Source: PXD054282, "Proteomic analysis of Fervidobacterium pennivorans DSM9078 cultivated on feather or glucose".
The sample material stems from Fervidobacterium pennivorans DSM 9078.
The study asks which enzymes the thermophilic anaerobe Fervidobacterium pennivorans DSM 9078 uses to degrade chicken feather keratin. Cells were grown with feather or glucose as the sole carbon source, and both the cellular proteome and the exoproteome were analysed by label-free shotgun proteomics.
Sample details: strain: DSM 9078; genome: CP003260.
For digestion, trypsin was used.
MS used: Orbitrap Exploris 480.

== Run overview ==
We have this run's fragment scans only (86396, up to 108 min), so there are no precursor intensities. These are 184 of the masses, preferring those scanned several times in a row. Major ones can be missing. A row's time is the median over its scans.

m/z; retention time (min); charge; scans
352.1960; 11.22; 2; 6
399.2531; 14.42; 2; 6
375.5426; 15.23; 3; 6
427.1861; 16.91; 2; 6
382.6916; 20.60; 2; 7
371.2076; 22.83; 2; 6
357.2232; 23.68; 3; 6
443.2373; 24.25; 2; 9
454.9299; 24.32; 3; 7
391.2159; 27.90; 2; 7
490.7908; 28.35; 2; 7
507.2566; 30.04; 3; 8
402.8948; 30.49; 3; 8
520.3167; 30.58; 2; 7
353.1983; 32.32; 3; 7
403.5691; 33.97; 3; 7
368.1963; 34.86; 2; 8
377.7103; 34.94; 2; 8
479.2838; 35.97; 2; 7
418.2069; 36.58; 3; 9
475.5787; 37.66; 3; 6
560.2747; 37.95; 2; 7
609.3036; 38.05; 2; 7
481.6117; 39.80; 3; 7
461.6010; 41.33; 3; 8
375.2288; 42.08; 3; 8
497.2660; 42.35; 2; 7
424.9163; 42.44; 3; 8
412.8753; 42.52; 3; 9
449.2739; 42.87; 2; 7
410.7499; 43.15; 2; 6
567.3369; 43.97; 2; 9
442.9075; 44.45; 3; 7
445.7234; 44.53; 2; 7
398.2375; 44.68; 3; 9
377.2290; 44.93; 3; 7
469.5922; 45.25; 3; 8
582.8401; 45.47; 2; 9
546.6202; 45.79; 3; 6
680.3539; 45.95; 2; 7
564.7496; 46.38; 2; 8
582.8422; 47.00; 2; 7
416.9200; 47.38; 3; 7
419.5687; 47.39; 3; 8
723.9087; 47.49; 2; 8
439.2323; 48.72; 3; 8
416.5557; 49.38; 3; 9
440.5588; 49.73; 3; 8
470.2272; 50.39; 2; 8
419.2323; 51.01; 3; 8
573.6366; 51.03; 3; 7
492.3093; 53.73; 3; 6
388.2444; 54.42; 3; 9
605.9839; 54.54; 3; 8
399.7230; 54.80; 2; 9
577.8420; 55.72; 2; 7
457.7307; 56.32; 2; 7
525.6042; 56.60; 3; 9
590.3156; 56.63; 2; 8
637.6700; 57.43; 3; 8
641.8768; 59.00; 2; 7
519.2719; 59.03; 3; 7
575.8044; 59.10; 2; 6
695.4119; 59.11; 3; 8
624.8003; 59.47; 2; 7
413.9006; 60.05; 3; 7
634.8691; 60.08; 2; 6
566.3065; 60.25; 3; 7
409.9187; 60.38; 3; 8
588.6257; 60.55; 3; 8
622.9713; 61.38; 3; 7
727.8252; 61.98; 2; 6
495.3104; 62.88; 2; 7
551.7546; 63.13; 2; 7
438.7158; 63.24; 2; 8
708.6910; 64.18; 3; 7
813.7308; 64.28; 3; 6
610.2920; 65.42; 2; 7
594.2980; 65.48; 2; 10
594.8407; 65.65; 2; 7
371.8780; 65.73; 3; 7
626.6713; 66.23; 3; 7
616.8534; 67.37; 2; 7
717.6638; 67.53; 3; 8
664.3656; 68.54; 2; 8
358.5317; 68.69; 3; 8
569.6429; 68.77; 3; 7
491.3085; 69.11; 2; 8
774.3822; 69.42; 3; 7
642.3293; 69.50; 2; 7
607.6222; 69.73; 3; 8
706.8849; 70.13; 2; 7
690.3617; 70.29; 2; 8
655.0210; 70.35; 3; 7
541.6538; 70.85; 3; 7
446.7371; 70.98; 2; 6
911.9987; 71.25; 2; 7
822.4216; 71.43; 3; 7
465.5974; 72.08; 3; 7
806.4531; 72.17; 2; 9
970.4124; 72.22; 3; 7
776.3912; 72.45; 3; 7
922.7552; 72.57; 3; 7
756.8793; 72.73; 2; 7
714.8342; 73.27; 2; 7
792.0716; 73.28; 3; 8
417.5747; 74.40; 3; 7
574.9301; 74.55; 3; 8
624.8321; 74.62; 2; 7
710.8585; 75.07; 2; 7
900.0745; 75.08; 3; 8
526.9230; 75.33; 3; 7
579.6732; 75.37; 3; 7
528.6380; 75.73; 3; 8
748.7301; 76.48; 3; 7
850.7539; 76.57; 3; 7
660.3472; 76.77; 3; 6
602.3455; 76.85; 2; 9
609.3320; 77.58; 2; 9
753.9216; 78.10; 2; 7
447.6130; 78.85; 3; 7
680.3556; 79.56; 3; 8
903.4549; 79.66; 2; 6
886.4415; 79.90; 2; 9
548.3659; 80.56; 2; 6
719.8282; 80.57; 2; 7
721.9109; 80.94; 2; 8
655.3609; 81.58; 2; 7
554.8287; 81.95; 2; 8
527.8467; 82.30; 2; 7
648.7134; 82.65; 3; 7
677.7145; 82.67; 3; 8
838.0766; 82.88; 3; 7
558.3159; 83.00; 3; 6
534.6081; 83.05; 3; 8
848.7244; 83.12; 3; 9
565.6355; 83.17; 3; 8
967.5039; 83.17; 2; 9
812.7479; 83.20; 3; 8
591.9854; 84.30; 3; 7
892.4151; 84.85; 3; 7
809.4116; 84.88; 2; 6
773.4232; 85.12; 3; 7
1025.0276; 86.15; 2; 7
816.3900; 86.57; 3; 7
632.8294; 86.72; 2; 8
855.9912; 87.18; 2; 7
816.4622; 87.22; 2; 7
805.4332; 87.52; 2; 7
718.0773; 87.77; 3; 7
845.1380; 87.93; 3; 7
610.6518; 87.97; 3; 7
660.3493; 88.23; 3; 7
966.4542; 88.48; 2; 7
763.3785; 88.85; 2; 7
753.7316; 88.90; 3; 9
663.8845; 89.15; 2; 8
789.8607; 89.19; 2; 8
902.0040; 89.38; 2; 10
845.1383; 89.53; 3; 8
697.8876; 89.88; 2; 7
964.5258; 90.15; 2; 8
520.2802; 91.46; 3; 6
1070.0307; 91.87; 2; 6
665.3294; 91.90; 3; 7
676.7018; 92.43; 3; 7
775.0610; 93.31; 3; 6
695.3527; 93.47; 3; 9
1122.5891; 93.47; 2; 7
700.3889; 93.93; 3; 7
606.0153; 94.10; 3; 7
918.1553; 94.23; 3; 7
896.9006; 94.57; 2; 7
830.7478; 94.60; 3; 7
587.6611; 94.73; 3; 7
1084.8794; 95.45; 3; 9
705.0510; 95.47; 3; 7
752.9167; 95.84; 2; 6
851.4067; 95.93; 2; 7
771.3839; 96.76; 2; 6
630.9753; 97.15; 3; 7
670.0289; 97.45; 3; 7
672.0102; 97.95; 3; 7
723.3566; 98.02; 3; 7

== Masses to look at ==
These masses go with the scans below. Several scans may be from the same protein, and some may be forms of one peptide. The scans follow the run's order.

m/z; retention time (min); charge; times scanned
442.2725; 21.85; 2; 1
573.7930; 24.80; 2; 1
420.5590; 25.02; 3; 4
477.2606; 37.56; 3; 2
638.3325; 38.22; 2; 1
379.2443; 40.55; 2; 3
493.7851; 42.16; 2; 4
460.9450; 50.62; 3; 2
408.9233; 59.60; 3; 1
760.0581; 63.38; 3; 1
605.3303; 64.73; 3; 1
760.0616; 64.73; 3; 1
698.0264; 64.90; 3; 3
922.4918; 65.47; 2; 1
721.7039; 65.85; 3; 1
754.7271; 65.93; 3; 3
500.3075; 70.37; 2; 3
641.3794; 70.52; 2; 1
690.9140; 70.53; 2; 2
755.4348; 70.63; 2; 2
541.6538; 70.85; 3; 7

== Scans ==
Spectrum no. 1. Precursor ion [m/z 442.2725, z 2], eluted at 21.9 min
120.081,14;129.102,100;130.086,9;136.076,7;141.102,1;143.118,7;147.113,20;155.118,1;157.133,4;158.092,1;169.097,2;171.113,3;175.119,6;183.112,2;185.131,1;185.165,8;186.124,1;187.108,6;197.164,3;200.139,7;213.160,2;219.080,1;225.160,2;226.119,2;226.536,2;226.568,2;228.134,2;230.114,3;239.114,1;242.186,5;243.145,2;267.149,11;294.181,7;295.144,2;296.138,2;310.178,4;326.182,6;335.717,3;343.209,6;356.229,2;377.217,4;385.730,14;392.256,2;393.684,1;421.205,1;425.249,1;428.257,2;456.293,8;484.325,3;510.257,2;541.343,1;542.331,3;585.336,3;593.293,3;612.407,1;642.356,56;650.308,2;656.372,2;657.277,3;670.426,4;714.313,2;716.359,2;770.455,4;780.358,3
Top hit: LKGEIPAR - 0.99
Labelled peaks: 158.092 = y1-NH3; 175.119 = y1; 225.160 = b2-NH3; 242.186 = b2; 326.182 = y3-NH3; 343.209 = y3; 377.217 = y7-NH3^2; 385.730 = y7^2; 456.293 = y4; 585.336 = y5; 642.356 = y6; 770.455 = y7

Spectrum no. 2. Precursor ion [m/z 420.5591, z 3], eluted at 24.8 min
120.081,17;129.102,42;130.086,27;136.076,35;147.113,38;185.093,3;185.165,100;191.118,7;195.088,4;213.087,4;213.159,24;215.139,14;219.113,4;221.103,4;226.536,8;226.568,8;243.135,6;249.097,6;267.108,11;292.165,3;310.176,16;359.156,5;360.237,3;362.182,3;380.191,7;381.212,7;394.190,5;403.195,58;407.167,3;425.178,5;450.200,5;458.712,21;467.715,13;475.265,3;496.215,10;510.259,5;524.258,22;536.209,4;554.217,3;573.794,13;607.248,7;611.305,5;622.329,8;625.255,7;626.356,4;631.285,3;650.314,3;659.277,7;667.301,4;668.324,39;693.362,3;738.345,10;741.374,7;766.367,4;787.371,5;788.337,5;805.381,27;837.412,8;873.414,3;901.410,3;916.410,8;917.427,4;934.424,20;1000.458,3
Top hit: IVIEHGTEAYK - 0.50; alternatively LVIEHGTEAYK - 0.50
Labelled peaks for the first candidate: 129.102 = y1-H2O; 130.086 = y1-NH3; 136.076 = Imm-Y; 147.113 = y1; 185.165 = a2; 195.088 = int(HG); 213.159 = b2; 215.139 = int(IE-CO); 243.135 = int(IE); 249.097 = int(EH-H2O); 267.108 = int(EH); 292.165 = y2-H2O; 310.176 = y2; 359.156 = int(GTEA); 362.182 = int(IEH-H2O); 380.191 = int(IEH); 381.212 = y3; 394.190 = y7-H2O^2; 403.195 = y7^2; 425.178 = int(EHGT); 458.712 = y8-H2O^2; 467.715 = y8^2; 510.259 = y4; 524.258 = y9^2; 573.794 = y10^2; 611.305 = y5; 650.314 = y6-H2O; 668.324 = y6; 787.371 = y7-H2O; 805.381 = y7; 916.410 = y8-H2O; 934.424 = y8
Looks chimeric with: FAFDGRK/2 at m/z 420.72, with 219.113 = b2; 360.237 = y3; 475.265 = y4; 622.329 = y5; 693.362 = y6

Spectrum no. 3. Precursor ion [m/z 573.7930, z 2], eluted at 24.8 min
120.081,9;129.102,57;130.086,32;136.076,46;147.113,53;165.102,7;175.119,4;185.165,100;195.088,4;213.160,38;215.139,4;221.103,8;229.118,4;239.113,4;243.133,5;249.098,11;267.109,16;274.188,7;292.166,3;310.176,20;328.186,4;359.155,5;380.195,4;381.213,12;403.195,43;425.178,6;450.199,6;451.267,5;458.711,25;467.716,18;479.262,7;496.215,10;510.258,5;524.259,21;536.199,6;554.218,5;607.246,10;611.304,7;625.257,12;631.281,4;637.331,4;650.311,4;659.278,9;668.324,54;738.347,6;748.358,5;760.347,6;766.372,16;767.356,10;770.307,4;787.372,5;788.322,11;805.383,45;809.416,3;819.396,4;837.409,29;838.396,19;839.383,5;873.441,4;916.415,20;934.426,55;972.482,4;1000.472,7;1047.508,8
Top hit: VIEHGTEAYK - 0.99
Labelled peaks: 129.102 = y1-H2O; 130.086 = y1-NH3; 136.076 = Imm-Y; 147.113 = y1; 185.165 = a2; 195.088 = int(HG); 213.160 = b2; 215.139 = int(IE-CO); 239.113 = int(EH-CO); 243.133 = int(IE); 249.098 = int(EH-H2O); 267.109 = int(EH); 292.166 = y2-H2O; 310.176 = y2; 359.155 = int(GTEA); 380.195 = int(IEH); 381.213 = y3; 403.195 = y7^2; 425.178 = int(EHGT); 451.267 = a4; 458.711 = y8-H2O^2; 467.716 = y8^2; 479.262 = b4; 510.258 = y4; 524.259 = y9^2; 611.304 = y5; 637.331 = b6; 650.311 = y6-H2O; 668.324 = y6; 748.358 = b7-H2O; 766.372 = b7; 787.372 = y7-H2O; 805.383 = y7; 809.416 = a8; 819.396 = b8-H2O; 837.409 = b8; 916.415 = y8-H2O; 934.426 = y8; 972.482 = a9; 1000.472 = b9; 1047.508 = y9

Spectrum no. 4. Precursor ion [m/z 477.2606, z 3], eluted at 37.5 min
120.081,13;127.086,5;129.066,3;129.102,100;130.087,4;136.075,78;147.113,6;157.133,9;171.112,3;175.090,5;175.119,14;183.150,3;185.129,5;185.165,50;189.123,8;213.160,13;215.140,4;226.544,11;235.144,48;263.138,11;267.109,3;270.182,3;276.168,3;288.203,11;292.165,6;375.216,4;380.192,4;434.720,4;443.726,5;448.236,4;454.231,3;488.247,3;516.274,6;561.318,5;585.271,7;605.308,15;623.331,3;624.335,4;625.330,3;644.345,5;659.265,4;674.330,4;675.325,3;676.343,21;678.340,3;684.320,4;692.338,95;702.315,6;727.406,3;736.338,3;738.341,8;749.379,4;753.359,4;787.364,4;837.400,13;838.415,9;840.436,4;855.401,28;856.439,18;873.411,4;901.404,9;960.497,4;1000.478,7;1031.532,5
Top hit: IVIEHGTEAYKVA - 0.65; alternatively none of these - 0.35
Labelled peaks: 136.075 = Imm-Y; 171.112 = y2-H2O; 185.165 = a2; 189.123 = y2; 213.160 = b2; 380.192 = int(IEH); 488.247 = y9^2

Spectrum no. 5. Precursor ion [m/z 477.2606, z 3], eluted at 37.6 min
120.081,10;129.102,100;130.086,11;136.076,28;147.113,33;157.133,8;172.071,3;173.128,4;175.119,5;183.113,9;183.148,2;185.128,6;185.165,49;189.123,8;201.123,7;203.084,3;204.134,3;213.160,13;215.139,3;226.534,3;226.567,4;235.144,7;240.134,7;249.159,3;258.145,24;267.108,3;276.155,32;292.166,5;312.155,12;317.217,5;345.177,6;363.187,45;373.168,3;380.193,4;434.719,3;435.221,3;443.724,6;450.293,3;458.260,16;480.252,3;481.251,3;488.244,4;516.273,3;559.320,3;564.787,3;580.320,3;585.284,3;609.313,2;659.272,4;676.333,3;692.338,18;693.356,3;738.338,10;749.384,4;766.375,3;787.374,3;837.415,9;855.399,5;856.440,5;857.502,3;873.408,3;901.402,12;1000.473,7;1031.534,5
Top hit: IVIEHGTEAYKVA - 0.45; alternatively none of these - 0.55
Labelled peaks: 136.076 = Imm-Y; 185.165 = a2; 189.123 = y2; 213.160 = b2; 317.217 = y3; 488.244 = y9^2; 609.313 = y11^2

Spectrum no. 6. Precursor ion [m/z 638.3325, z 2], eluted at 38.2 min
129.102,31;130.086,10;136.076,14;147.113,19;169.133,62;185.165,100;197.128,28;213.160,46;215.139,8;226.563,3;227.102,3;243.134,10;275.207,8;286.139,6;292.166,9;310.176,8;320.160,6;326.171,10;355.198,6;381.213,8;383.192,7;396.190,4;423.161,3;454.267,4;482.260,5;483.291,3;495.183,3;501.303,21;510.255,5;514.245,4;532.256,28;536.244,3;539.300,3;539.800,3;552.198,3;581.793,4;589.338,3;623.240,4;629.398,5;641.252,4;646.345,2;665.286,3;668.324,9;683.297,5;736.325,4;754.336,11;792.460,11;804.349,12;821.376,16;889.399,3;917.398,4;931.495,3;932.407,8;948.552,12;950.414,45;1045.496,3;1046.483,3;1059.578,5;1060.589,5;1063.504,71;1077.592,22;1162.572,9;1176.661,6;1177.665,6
Top hit: IVIEH[Oxidation]GTEAYK - 0.45; alternatively LVIEH[Oxidation]GTEAYK - 0.45
Labelled peaks for the first candidate: 129.102 = y1-H2O; 130.086 = y1-NH3; 136.076 = Imm-Y; 147.113 = y1; 185.165 = a2; 213.160 = b2; 215.139 = int(IE-CO); 243.134 = int(IE); 292.166 = y2-H2O; 310.176 = y2; 381.213 = y3; 396.190 = int(IEH[Oxidation]); 510.255 = y4; 532.256 = y9^2; 581.793 = y10^2; 668.324 = y6; 804.349 = y7-NH3; 821.376 = y7; 932.407 = y8-H2O; 950.414 = y8; 1045.496 = y9-H2O; 1046.483 = y9-NH3; 1063.504 = y9; 1162.572 = y10

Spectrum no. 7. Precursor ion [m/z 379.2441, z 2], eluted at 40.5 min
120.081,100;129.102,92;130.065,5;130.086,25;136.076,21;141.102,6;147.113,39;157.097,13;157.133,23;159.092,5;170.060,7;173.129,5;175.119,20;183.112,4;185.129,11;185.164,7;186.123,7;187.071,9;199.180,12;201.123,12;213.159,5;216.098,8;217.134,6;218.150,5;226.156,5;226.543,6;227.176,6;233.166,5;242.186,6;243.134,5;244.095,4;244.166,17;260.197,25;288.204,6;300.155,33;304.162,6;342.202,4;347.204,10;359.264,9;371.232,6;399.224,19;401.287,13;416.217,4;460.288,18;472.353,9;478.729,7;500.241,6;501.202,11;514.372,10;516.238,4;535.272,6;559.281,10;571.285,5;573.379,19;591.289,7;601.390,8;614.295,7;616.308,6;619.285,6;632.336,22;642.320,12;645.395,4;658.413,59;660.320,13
Top hit: VGELVLK - 0.99
Labelled peaks: 129.102 = a2; 130.086 = y1-NH3; 147.113 = y1; 157.097 = b2; 242.186 = y2-H2O; 260.197 = y2; 300.155 = int(GEL); 342.202 = int(ELV); 359.264 = y3; 371.232 = a4; 399.224 = b4; 472.353 = y4; 601.390 = y5; 658.413 = y6

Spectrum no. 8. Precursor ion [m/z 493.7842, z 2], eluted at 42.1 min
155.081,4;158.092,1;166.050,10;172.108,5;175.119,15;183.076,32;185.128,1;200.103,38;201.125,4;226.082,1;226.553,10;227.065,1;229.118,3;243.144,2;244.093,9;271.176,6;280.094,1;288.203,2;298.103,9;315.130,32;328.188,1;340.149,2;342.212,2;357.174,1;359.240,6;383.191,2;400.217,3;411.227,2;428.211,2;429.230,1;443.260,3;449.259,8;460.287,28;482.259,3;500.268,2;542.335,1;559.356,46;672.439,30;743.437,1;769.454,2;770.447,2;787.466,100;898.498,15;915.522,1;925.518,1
Top hit: AQDIVTAIR - 0.99
Labelled peaks: 158.092 = y1-NH3; 172.108 = a2; 175.119 = y1; 183.076 = b2-NH3; 185.128 = int(AI); 200.103 = b2; 229.118 = int(DI); 244.093 = int(QD); 271.176 = y2-NH3; 288.203 = y2; 298.103 = b3-NH3; 315.130 = b3; 328.188 = int(DIV); 342.212 = y3-NH3; 357.174 = int(QDI); 359.240 = y3; 400.217 = a4; 428.211 = b4; 443.260 = y4-NH3; 449.259 = y8-H2O^2; 460.287 = y4; 559.356 = y5; 672.439 = y6; 769.454 = y7-H2O; 770.447 = y7-NH3; 787.466 = y7; 898.498 = y8-NH3; 915.522 = y8

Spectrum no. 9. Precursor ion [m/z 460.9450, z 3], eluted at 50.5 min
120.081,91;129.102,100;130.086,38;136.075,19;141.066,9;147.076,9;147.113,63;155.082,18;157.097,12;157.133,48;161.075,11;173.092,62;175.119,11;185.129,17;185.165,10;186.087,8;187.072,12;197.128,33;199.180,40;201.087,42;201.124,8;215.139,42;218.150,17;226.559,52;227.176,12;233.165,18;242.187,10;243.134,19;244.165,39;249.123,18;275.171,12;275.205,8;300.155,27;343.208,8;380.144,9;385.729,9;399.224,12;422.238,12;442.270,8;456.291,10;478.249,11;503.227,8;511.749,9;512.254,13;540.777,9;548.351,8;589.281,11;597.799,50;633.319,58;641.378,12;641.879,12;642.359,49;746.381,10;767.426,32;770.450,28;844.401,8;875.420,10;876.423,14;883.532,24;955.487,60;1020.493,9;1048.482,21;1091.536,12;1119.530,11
Compared with scan 1, this peptide measures about 497.28 Da heavier. The peaks in common include scan 1's y1, y3, y4, y6, y7 and y7^2.
Top hit: VGELVLKGEIPAR - 0.99
Labelled peaks: 129.102 = a2; 157.097 = b2; 175.119 = y1; 343.208 = y3; 385.729 = y7^2; 399.224 = b4; 442.270 = y8^2; 456.291 = y4; 548.351 = y10^2; 641.378 = y12^2; 641.879 = y12^2 iso1; 642.359 = y6; 770.450 = y7; 883.532 = y8

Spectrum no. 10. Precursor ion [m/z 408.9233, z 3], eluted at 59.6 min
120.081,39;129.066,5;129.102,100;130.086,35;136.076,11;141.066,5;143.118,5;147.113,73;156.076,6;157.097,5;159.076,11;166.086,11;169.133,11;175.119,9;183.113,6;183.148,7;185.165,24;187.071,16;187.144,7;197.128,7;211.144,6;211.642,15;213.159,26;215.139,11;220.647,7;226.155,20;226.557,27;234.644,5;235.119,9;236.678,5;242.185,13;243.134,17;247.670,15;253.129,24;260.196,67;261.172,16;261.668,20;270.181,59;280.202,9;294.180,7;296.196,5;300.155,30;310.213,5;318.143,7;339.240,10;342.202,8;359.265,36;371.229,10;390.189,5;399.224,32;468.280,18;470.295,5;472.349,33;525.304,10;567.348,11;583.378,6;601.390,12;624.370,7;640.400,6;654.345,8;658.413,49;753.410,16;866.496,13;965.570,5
Compared with scan 7, the neutral mass is about 467.27 Da heavier. Shared peaks include that scan's y1, y2, y3, y4, y5 and y6. Shifted by that mass: scan 7's b2 to 624.370 (b6 here), b4 to 866.496 (b8 here).
Top hit: PKLEVGELVLK - 0.99
Labelled peaks: 129.102 = y1-H2O; 130.086 = y1-NH3; 147.113 = y1; 226.155 = b2; 234.644 = b4^2; 236.678 = y4^2; 242.185 = y2-H2O; 260.196 = y2; 300.155 = int(GEL); 339.240 = b3; 342.202 = int(LEV); 359.265 = y3; 371.229 = int(KLE); 399.224 = int(LEVG); 468.280 = b4; 470.295 = int(KLEV); 472.349 = y4; 567.348 = b5; 583.378 = y5-H2O; 601.390 = y5; 624.370 = b6; 640.400 = y6-H2O; 658.413 = y6; 753.410 = b7; 866.496 = b8; 965.570 = b9

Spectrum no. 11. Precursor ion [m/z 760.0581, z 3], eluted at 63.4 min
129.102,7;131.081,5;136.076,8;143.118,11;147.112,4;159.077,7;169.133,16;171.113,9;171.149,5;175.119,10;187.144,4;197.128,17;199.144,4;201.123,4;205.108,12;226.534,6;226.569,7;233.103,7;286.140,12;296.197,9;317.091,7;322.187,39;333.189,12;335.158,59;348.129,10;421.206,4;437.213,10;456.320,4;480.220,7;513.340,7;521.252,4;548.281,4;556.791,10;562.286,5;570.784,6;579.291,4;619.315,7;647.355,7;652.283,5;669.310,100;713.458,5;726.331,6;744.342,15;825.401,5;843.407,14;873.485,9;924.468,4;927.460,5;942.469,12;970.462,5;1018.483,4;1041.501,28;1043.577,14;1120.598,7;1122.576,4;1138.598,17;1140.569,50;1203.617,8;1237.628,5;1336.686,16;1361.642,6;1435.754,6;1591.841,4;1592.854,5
Top hit: VADYLVEHNVPVVVGPH[Oxidation]DFR - 0.50; alternatively VADYLVEHNVPVVVGP[Oxidation]HDFR - 0.20; alternatively none of these - 0.30
Labelled peaks for the first candidate: 136.076 = Imm-Y; 143.118 = a2; 169.133 = int(VP-CO); 171.113 = b2; 171.149 = int(VV-CO); 175.119 = y1; 197.128 = int(VP); 199.144 = int(VV); 286.140 = b3; 296.197 = int(VPV); 322.187 = y2; 335.158 = y5-H2O^2; 437.213 = y3; 480.220 = int(VEHN); 521.252 = b9^2; 562.286 = b5; 570.784 = b10^2; 619.315 = b11^2; 669.310 = y5-H2O; 726.331 = y6-H2O; 744.342 = y6; 825.401 = y7-H2O; 843.407 = y7; 924.468 = y8-H2O; 927.460 = b8; 942.469 = y8; 1041.501 = b9; 1120.598 = y10-H2O; 1138.598 = y10; 1140.569 = b10; 1237.628 = b11; 1336.686 = b12; 1435.754 = b13; 1591.841 = b15; 1592.854 = b15 iso1

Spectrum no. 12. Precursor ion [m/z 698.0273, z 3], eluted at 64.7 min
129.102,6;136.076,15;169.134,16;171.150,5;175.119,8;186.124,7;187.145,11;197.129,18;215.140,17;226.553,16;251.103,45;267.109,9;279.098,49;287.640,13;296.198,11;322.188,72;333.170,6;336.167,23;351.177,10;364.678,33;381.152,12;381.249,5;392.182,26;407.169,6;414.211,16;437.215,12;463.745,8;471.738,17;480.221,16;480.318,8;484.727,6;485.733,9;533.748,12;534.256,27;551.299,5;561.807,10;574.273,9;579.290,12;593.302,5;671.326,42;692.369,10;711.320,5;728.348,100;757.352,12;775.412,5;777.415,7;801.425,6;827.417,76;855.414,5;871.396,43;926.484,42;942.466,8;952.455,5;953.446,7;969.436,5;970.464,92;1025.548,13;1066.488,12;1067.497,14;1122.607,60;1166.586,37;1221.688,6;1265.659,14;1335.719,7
Top hit: DYLVEHNVPVVVGPHDFR - 0.99
Labelled peaks: 136.076 = Imm-Y; 169.134 = int(VP-CO); 175.119 = y1; 197.129 = int(VP); 251.103 = a2; 267.109 = int(EH); 279.098 = b2; 287.640 = y4^2; 296.198 = int(VPV); 322.188 = y2; 336.167 = y5^2; 351.177 = int(HNV); 364.678 = y6^2; 381.152 = int(EHN); 392.182 = b3; 407.169 = int(GPHD); 414.211 = y7^2; 437.215 = y3; 463.745 = y8^2; 480.221 = int(VEHN); 485.733 = b8^2; 534.256 = b9^2; 561.807 = y10^2; 574.273 = y4; 671.326 = y5; 711.320 = y6-NH3; 728.348 = y6; 757.352 = b6; 827.417 = y7; 871.396 = b7; 926.484 = y8; 942.466 = a8; 952.455 = b8-H2O; 953.446 = b8-NH3; 970.464 = b8; 1025.548 = y9; 1122.607 = y10; 1166.586 = b10; 1265.659 = b11; 1335.719 = y12

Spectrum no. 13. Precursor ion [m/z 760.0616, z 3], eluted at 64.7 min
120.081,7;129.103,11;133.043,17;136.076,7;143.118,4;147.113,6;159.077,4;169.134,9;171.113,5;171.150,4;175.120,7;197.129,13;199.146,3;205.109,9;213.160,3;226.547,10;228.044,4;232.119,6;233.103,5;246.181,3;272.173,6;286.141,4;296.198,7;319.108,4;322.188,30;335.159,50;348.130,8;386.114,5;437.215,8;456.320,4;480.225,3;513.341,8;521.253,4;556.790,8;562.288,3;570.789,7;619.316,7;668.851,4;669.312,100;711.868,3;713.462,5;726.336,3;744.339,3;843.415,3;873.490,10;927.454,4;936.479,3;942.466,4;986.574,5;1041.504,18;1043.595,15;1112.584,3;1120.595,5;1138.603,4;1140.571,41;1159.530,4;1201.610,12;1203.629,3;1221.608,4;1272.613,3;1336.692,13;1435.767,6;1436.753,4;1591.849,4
Compared with scan 12, this peptide measures about 186.10 Da heavier. Recurring here: that scan's y1, y2 and y3.
Top hit: VADYLVEHNVPVVVGPH[Oxidation]DFR - 0.50; alternatively VADYLVEHNVPVVVGP[Oxidation]HDFR - 0.20; alternatively none of these - 0.30
Labelled peaks for the first candidate: 120.081 = Imm-F; 136.076 = Imm-Y; 143.118 = a2; 169.134 = int(VP-CO); 171.113 = b2; 171.150 = int(VV-CO); 175.120 = y1; 197.129 = int(VP); 199.146 = int(VV); 213.160 = int(LV); 286.141 = b3; 296.198 = int(VPV); 322.188 = y2; 335.159 = y5-H2O^2; 437.215 = y3; 480.225 = int(VEHN); 521.253 = b9^2; 562.288 = b5; 570.789 = b10^2; 619.316 = b11^2; 668.851 = b12^2; 669.312 = y5-H2O; 726.336 = y6-H2O; 744.339 = y6; 843.415 = y7; 927.454 = b8; 1041.504 = b9; 1112.584 = a10; 1120.595 = y10-H2O; 1138.603 = y10; 1140.571 = b10; 1336.692 = b12; 1435.767 = b13; 1591.849 = b15

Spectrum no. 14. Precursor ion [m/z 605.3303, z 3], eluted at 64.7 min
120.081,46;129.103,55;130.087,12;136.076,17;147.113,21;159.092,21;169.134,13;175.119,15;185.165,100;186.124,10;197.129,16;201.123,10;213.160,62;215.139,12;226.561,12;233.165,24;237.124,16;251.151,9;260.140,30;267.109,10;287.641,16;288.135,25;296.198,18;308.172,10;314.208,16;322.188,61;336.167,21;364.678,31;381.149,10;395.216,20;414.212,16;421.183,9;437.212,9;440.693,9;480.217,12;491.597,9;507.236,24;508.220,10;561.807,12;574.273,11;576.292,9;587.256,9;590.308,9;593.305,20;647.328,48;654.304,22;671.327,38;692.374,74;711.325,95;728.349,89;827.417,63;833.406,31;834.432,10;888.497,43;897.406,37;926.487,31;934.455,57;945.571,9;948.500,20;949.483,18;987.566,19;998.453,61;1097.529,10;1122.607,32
Relative to scan 12, the neutral mass is about 278.09 Da lighter. The peaks in common include that scan's y5^2, y6, y6^2, y7, y7^2, y8, y10 and y10^2. Moved by the same mass, divided by the ion's charge: scan 12's b7 to 593.305 (b5 here), b8 to 692.374 (b6 here), b9^2 to 395.216 (b7^2 here), b10 to 888.497 (b8 here), b11 to 987.566 (b9 here).
Top hit: LVEHNVPVVVGPHDFR - 0.99
Labelled peaks: 120.081 = Imm-F; 169.134 = int(VP-CO); 175.119 = y1; 185.165 = a2; 197.129 = int(VP); 213.160 = b2; 267.109 = int(EH); 287.641 = y4^2; 296.198 = int(VPV); 314.208 = a3; 322.188 = y2; 336.167 = y5^2; 364.678 = y6^2; 395.216 = b7^2; 414.212 = y7^2; 437.212 = y3; 491.597 = y13^3; 561.807 = y10^2; 574.273 = y4; 593.305 = b5; 654.304 = y5-NH3; 671.327 = y5; 692.374 = b6; 711.325 = y6-NH3; 728.349 = y6; 827.417 = y7; 888.497 = b8; 926.487 = y8; 987.566 = b9; 1122.607 = y10

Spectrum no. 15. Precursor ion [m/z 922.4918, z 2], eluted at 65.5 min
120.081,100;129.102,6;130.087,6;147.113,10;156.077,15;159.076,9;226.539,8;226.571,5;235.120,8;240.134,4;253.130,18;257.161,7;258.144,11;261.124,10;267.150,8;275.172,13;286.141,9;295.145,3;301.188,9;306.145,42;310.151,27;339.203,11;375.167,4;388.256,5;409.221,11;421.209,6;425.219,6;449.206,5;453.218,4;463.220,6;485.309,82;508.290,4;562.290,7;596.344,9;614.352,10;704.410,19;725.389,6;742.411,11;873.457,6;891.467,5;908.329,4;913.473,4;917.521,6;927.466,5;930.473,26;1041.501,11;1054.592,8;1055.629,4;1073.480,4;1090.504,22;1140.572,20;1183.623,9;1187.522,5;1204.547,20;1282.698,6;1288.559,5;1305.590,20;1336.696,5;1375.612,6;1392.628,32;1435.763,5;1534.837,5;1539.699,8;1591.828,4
Top hit: VADYLVEHNVPVVVGPH - 0.99
Labelled peaks: 156.077 = y1; 235.120 = y2-H2O; 253.130 = y2; 258.144 = a3; 286.141 = b3; 310.151 = y3; 409.221 = y4; 421.209 = a4; 449.206 = b4; 463.220 = int(ADYL); 508.290 = y5; 562.290 = b5; 704.410 = y7; 917.521 = y9; 927.466 = b8; 1041.501 = b9; 1054.592 = y10; 1140.572 = b10; 1183.623 = y11; 1282.698 = y12; 1336.696 = b12; 1435.763 = b13; 1534.837 = b14

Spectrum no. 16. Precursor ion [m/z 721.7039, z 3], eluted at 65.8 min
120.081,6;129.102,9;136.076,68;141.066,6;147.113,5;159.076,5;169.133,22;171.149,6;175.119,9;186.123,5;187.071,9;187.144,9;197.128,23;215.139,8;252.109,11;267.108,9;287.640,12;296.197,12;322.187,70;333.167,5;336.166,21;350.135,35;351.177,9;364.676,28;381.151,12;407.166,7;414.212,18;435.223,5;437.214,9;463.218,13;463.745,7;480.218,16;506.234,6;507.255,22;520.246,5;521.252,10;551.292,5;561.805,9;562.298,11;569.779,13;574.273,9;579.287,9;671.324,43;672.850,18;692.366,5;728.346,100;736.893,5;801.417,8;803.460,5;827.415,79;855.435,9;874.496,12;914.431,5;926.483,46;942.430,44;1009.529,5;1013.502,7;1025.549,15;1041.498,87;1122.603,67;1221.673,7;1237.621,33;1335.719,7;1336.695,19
Compared with scan 12, this peptide measures about 71.03 Da heavier. The peaks in common include that scan's y7, y7^2, y8, y8^2, y9, y10, y10^2 and y12. Shifted by that mass, divided by the ion's charge: that scan's b2 to 350.135 (b3 here), b3 to 463.218 (b4 here), b7 to 942.430 (b8 here), b8 to 1041.498 (b9 here), b8^2 to 521.252 (b9^2 here).
Top hit: ADYLVEHNVPVVVGPHDFR - 0.99
Labelled peaks: 120.081 = Imm-F; 136.076 = Imm-Y; 159.076 = a2; 169.133 = int(VP-CO); 175.119 = y1; 187.071 = b2; 197.128 = int(VP); 252.109 = int(HN); 267.108 = int(EH); 287.640 = y4^2; 296.197 = int(VPV); 322.187 = y2; 336.166 = y5^2; 350.135 = b3; 351.177 = int(HNV); 364.676 = y6^2; 381.151 = int(EHN); 407.166 = int(GPHD); 414.212 = y7^2; 435.223 = a4; 437.214 = y3; 463.218 = b4; 463.745 = y8^2; 480.218 = int(VEHN); 521.252 = b9^2; 561.805 = y10^2; 569.779 = b10^2; 574.273 = y4; 671.324 = y5; 728.346 = y6; 736.893 = y13^2; 801.417 = y14^2; 827.415 = y7; 855.435 = b16-NH3^2; 914.431 = a8; 926.483 = y8; 942.430 = b8; 1013.502 = a9; 1025.549 = y9; 1041.498 = b9; 1122.603 = y10; 1221.673 = y11; 1237.621 = b11; 1335.719 = y12; 1336.695 = b12

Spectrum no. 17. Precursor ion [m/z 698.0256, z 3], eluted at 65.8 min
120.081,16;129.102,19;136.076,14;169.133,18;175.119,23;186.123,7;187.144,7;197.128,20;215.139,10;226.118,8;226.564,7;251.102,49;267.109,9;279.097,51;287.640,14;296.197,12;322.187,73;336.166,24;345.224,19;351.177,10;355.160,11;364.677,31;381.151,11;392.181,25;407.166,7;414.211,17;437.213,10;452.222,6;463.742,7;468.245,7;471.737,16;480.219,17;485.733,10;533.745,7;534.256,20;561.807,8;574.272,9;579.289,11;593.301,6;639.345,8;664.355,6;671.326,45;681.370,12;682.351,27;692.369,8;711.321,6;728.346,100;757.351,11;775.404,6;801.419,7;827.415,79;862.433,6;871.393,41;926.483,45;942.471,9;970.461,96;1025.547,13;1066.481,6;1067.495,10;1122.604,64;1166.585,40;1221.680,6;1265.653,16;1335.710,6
The same precursor as scan 12. Shared peaks include that scan's y7, y7^2, y8, y8^2, y9, y10, y10^2 and y12.
Top hit: DYLVEHNVPVVVGPHDFR - 0.99
Labelled peaks: 120.081 = Imm-F; 136.076 = Imm-Y; 169.133 = int(VP-CO); 175.119 = y1; 197.128 = int(VP); 251.102 = a2; 267.109 = int(EH); 279.097 = b2; 287.640 = y4^2; 296.197 = int(VPV); 322.187 = y2; 336.166 = y5^2; 351.177 = int(HNV); 364.677 = y6^2; 381.151 = int(EHN); 392.181 = b3; 407.166 = int(GPHD); 414.211 = y7^2; 437.213 = y3; 463.742 = y8^2; 480.219 = int(VEHN); 485.733 = b8^2; 534.256 = b9^2; 561.807 = y10^2; 574.272 = y4; 671.326 = y5; 711.321 = y6-NH3; 728.346 = y6; 757.351 = b6; 801.419 = y14^2; 827.415 = y7; 871.393 = b7; 926.483 = y8; 942.471 = a8; 970.461 = b8; 1025.547 = y9; 1122.604 = y10; 1166.585 = b10; 1221.680 = y11; 1265.653 = b11; 1335.710 = y12

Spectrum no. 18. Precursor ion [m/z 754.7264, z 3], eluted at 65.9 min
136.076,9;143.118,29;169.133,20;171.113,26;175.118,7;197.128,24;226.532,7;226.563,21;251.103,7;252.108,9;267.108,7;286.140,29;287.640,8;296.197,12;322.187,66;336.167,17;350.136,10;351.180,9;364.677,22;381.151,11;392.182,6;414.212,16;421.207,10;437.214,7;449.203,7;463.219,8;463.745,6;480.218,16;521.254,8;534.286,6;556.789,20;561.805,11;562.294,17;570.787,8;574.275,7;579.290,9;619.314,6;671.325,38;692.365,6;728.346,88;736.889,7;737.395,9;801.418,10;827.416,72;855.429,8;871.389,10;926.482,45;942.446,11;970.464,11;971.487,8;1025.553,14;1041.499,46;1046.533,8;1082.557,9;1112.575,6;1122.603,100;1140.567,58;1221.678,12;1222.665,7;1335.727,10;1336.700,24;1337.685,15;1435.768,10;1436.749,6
Compared with scan 16, this peptide measures about 99.07 Da heavier. Shared peaks include scan 16's y8^2, y9, y10, y10^2, y11, y12, y13^2 and y14^2. Moved by the same mass, divided by the ion's charge: that scan's b2 to 286.140 (b3 here), b3 to 449.203 (b4 here), b8 to 1041.499 (b9 here), b9 to 1140.567 (b10 here), b9^2 to 570.787 (b10^2 here).
Top hit: VADYLVEHNVPVVVGPHDFR - 0.99
Labelled peaks: 136.076 = Imm-Y; 143.118 = a2; 169.133 = int(VP-CO); 171.113 = b2; 175.118 = y1; 197.128 = int(VP); 252.108 = int(HN); 267.108 = int(EH); 286.140 = b3; 287.640 = y4^2; 296.197 = int(VPV); 322.187 = y2; 336.167 = y5^2; 350.136 = int(ADY); 351.180 = int(HNV); 364.677 = y6^2; 381.151 = int(EHN); 392.182 = int(DYL); 414.212 = y7^2; 421.207 = a4; 437.214 = y3; 449.203 = b4; 463.219 = int(ADYL); 463.745 = y8^2; 480.218 = int(VEHN); 521.254 = b9^2; 561.805 = y10^2; 570.787 = b10^2; 574.275 = y4; 619.314 = b11^2; 671.325 = y5; 728.346 = y6; 736.889 = y13^2; 737.395 = y13^2 iso1; 801.418 = y14^2; 827.416 = y7; 926.482 = y8; 1025.553 = y9; 1041.499 = b9; 1046.533 = y18^2; 1112.575 = a10; 1122.603 = y10; 1140.567 = b10; 1221.678 = y11; 1335.727 = y12; 1336.700 = b12; 1435.768 = b13

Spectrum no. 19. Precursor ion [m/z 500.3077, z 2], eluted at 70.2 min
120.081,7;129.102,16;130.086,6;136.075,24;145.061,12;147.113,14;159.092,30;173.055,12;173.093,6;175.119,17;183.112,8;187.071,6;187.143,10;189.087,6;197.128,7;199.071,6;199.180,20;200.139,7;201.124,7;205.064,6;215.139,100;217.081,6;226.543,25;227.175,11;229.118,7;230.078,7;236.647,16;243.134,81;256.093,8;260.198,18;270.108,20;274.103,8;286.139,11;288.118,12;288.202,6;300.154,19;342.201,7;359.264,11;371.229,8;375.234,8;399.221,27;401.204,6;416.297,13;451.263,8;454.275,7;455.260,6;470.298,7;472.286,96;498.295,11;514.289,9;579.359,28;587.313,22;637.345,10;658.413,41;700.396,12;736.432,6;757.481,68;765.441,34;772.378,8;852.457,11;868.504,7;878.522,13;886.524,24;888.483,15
Compared with scan 10, this peptide measures about 225.15 Da lighter. Shared peaks include scan 10's y1, y2, y3 and y6. Shifted by that mass: that scan's b4 to 243.134 (b2 here), b5 to 342.201 (b3 here), b6 to 399.221 (b4 here).
Top hit: LEVGELVLK - 0.99
Labelled peaks: 129.102 = y1-H2O; 130.086 = y1-NH3; 147.113 = y1; 215.139 = a2; 243.134 = b2; 260.198 = y2; 286.139 = int(EVG); 300.154 = int(GEL); 342.201 = b3; 359.264 = y3; 371.229 = a4; 399.221 = b4; 658.413 = y6; 757.481 = y7; 868.504 = y8-H2O; 886.524 = y8
Looks chimeric with: DGGM[Oxidation]EIIWYLRK/3 at m/z 499.59, with 173.055 = b2; 230.078 = b3; 416.297 = y3; 579.359 = y4; 765.441 = y5; 878.522 = y6

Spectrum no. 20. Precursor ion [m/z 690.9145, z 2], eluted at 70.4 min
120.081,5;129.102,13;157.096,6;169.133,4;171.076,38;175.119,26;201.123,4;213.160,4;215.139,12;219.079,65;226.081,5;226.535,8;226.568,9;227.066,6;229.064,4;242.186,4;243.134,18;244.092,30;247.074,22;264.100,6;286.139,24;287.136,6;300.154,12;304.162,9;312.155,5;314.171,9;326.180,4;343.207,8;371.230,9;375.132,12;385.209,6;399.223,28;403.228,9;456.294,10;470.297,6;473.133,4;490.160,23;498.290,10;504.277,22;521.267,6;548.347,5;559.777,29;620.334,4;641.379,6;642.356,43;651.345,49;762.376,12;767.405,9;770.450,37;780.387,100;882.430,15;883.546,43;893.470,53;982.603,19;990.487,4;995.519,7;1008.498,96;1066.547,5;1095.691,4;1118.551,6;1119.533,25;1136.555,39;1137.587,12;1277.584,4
The same neutral mass as scan 9, in a different charge state, but 20 min later. The peaks in common include that scan's b4, y1, y3, y4, y6, y7, y10^2 and y12^2.
Top hit: VGELVLKGEIPAR - 0.99
Labelled peaks: 129.102 = a2; 157.096 = b2; 175.119 = y1; 286.139 = b3; 300.154 = int(GEL); 326.180 = y3-NH3; 343.207 = y3; 371.230 = a4; 399.223 = b4; 456.294 = y4; 470.297 = a5; 498.290 = b5; 548.347 = y10^2; 641.379 = y12^2; 642.356 = y6; 770.450 = y7; 982.603 = y9; 1095.691 = y10

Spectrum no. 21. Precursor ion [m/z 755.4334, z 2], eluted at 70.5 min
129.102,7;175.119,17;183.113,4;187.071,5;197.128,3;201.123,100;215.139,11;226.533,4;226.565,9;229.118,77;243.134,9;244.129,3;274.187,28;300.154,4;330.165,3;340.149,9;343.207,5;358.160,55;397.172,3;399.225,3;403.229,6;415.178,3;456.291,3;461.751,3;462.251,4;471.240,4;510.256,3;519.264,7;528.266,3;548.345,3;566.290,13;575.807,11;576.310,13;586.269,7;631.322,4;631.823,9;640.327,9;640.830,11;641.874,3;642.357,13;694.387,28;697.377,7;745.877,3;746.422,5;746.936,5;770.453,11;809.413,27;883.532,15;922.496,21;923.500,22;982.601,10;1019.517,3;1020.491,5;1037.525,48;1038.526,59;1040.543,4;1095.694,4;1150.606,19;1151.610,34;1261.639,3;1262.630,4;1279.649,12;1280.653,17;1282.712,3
Relative to scan 20, the neutral mass is about 129.04 Da heavier. Recurring here: that scan's y1, y3, y4, y6, y7, y9, y10 and y10^2. Shifted by that mass: scan 20's b3 to 415.178 (b4 here), b4 to 528.266 (b5 here).
Top hit: EVGELVLKGEIPAR - 0.90; alternatively EVEGLVLKGEIPAR - 0.10
Labelled peaks for the first candidate: 175.119 = y1; 201.123 = a2; 229.118 = b2; 300.154 = int(GEL); 343.207 = y3; 397.172 = b4-H2O; 399.225 = int(VGEL); 415.178 = b4; 456.291 = y4; 510.256 = b5-H2O; 528.266 = b5; 548.345 = y10^2; 642.357 = y6; 746.422 = precursor-H2O^2; 770.453 = y7; 883.532 = y8; 982.601 = y9; 1095.694 = y10

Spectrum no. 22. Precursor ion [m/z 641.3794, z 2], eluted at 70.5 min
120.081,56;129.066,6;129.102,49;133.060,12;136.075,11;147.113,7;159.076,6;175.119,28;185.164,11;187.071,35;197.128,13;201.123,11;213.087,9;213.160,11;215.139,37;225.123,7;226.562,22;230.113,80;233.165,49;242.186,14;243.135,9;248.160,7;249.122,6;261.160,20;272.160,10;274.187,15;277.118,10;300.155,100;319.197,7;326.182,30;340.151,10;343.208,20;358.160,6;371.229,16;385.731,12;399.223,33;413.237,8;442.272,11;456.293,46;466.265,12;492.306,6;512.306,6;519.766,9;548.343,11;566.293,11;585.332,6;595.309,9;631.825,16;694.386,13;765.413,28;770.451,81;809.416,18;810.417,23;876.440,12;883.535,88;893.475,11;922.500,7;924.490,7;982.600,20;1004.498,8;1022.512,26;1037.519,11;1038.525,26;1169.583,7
Relative to scan 9, the neutral mass is about 99.07 Da lighter. Shared peaks include that scan's y1, y3, y4, y7, y7^2, y8, y8^2 and y10^2. Moved by the same mass: that scan's b4 to 300.155 (b3 here).
Top hit: GELVLKGEIPAR - 0.99
Labelled peaks: 159.076 = a2; 175.119 = y1; 185.164 = int(LV-CO); 187.071 = b2; 213.160 = int(LV); 215.139 = int(EL-CO); 225.123 = int(EL-H2O); 242.186 = int(LK); 243.135 = int(EL); 272.160 = a3; 300.155 = b3; 326.182 = y3-NH3; 343.208 = y3; 371.229 = a4; 385.731 = y7^2; 399.223 = b4; 442.272 = y8^2; 456.293 = y4; 512.306 = b5; 548.343 = y10^2; 585.332 = y5; 770.451 = y7; 883.535 = y8; 982.600 = y9

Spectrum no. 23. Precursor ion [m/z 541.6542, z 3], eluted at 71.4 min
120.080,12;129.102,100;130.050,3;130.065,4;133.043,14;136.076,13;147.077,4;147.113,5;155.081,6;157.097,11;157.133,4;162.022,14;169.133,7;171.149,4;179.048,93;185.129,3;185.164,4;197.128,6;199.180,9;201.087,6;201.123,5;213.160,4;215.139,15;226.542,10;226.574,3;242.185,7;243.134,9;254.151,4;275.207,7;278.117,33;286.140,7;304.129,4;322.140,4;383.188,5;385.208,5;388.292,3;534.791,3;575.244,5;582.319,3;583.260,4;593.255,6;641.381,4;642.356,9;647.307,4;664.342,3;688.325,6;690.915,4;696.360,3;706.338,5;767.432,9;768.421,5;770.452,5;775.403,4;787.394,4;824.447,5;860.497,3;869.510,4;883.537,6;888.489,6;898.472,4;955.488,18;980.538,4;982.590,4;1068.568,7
Compared with scan 21, this peptide measures about 113.09 Da heavier. The peaks in common include that scan's y6, y7 and y8.
Top hit: LEVGELVLKGEIPAR - 0.90
Labelled peaks: 215.139 = a2; 243.134 = b2; 641.381 = y12^2; 642.356 = y6; 690.915 = y13^2; 770.452 = y7; 883.537 = y8

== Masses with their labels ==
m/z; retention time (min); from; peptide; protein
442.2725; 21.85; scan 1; LKGEIPAR; Amidohydrolase, imidazolonepropionase (H9UB97)
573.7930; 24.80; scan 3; VIEHGTEAYK; Amidohydrolase, imidazolonepropionase (H9UB97)
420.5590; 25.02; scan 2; IVIEHGTEAYK (I or L uncertain); Amidohydrolase, imidazolonepropionase (H9UB97)
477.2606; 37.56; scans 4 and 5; IVIEHGTEAYKVA (uncertain); Amidohydrolase, imidazolonepropionase (H9UB97), if the peptide is right
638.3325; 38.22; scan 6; IVIEH[Oxidation]GTEAYK (I or L uncertain); Amidohydrolase, imidazolonepropionase (H9UB97)
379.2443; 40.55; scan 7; VGELVLK; Amidohydrolase, imidazolonepropionase (H9UB97)
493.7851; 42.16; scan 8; AQDIVTAIR; Amidohydrolase, imidazolonepropionase (H9UB97)
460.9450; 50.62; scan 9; VGELVLKGEIPAR; Amidohydrolase, imidazolonepropionase (H9UB97)
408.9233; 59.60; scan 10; PKLEVGELVLK; Amidohydrolase, imidazolonepropionase (H9UB97)
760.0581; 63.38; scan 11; VADYLVEHNVPVVVGPH[Oxidation]DFR (uncertain); Amidohydrolase, imidazolonepropionase (H9UB97), if the peptide is right
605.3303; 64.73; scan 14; LVEHNVPVVVGPHDFR; Amidohydrolase, imidazolonepropionase (H9UB97)
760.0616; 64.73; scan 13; VADYLVEHNVPVVVGPH[Oxidation]DFR (uncertain); Amidohydrolase, imidazolonepropionase (H9UB97), if the peptide is right
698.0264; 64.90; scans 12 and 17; DYLVEHNVPVVVGPHDFR; Amidohydrolase, imidazolonepropionase (H9UB97)
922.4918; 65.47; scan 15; VADYLVEHNVPVVVGPH; Amidohydrolase, imidazolonepropionase (H9UB97)
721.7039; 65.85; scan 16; ADYLVEHNVPVVVGPHDFR; Amidohydrolase, imidazolonepropionase (H9UB97)
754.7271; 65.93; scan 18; VADYLVEHNVPVVVGPHDFR; Amidohydrolase, imidazolonepropionase (H9UB97)
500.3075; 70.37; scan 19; LEVGELVLK; Amidohydrolase, imidazolonepropionase (H9UB97)
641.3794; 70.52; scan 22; GELVLKGEIPAR; Amidohydrolase, imidazolonepropionase (H9UB97)
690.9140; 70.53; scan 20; VGELVLKGEIPAR; Amidohydrolase, imidazolonepropionase (H9UB97)
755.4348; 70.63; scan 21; EVGELVLKGEIPAR; Amidohydrolase, imidazolonepropionase (H9UB97)
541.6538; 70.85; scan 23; LEVGELVLKGEIPAR; Amidohydrolase, imidazolonepropionase (H9UB97)

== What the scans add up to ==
- Scans 1, 2, 3, 6, 7, 8, 9, 10, 12, 14, 15, 16, 17, 18, 19, 20, 21, 22 and 23: 16 peptides of Amidohydrolase, imidazolonepropionase (Ferpe_0662, H9UB97). These scans cover residues 205-221, 227-235 and 244-274 of its 386 residues. Scans 4, 5, 11 and 13 may belong here too.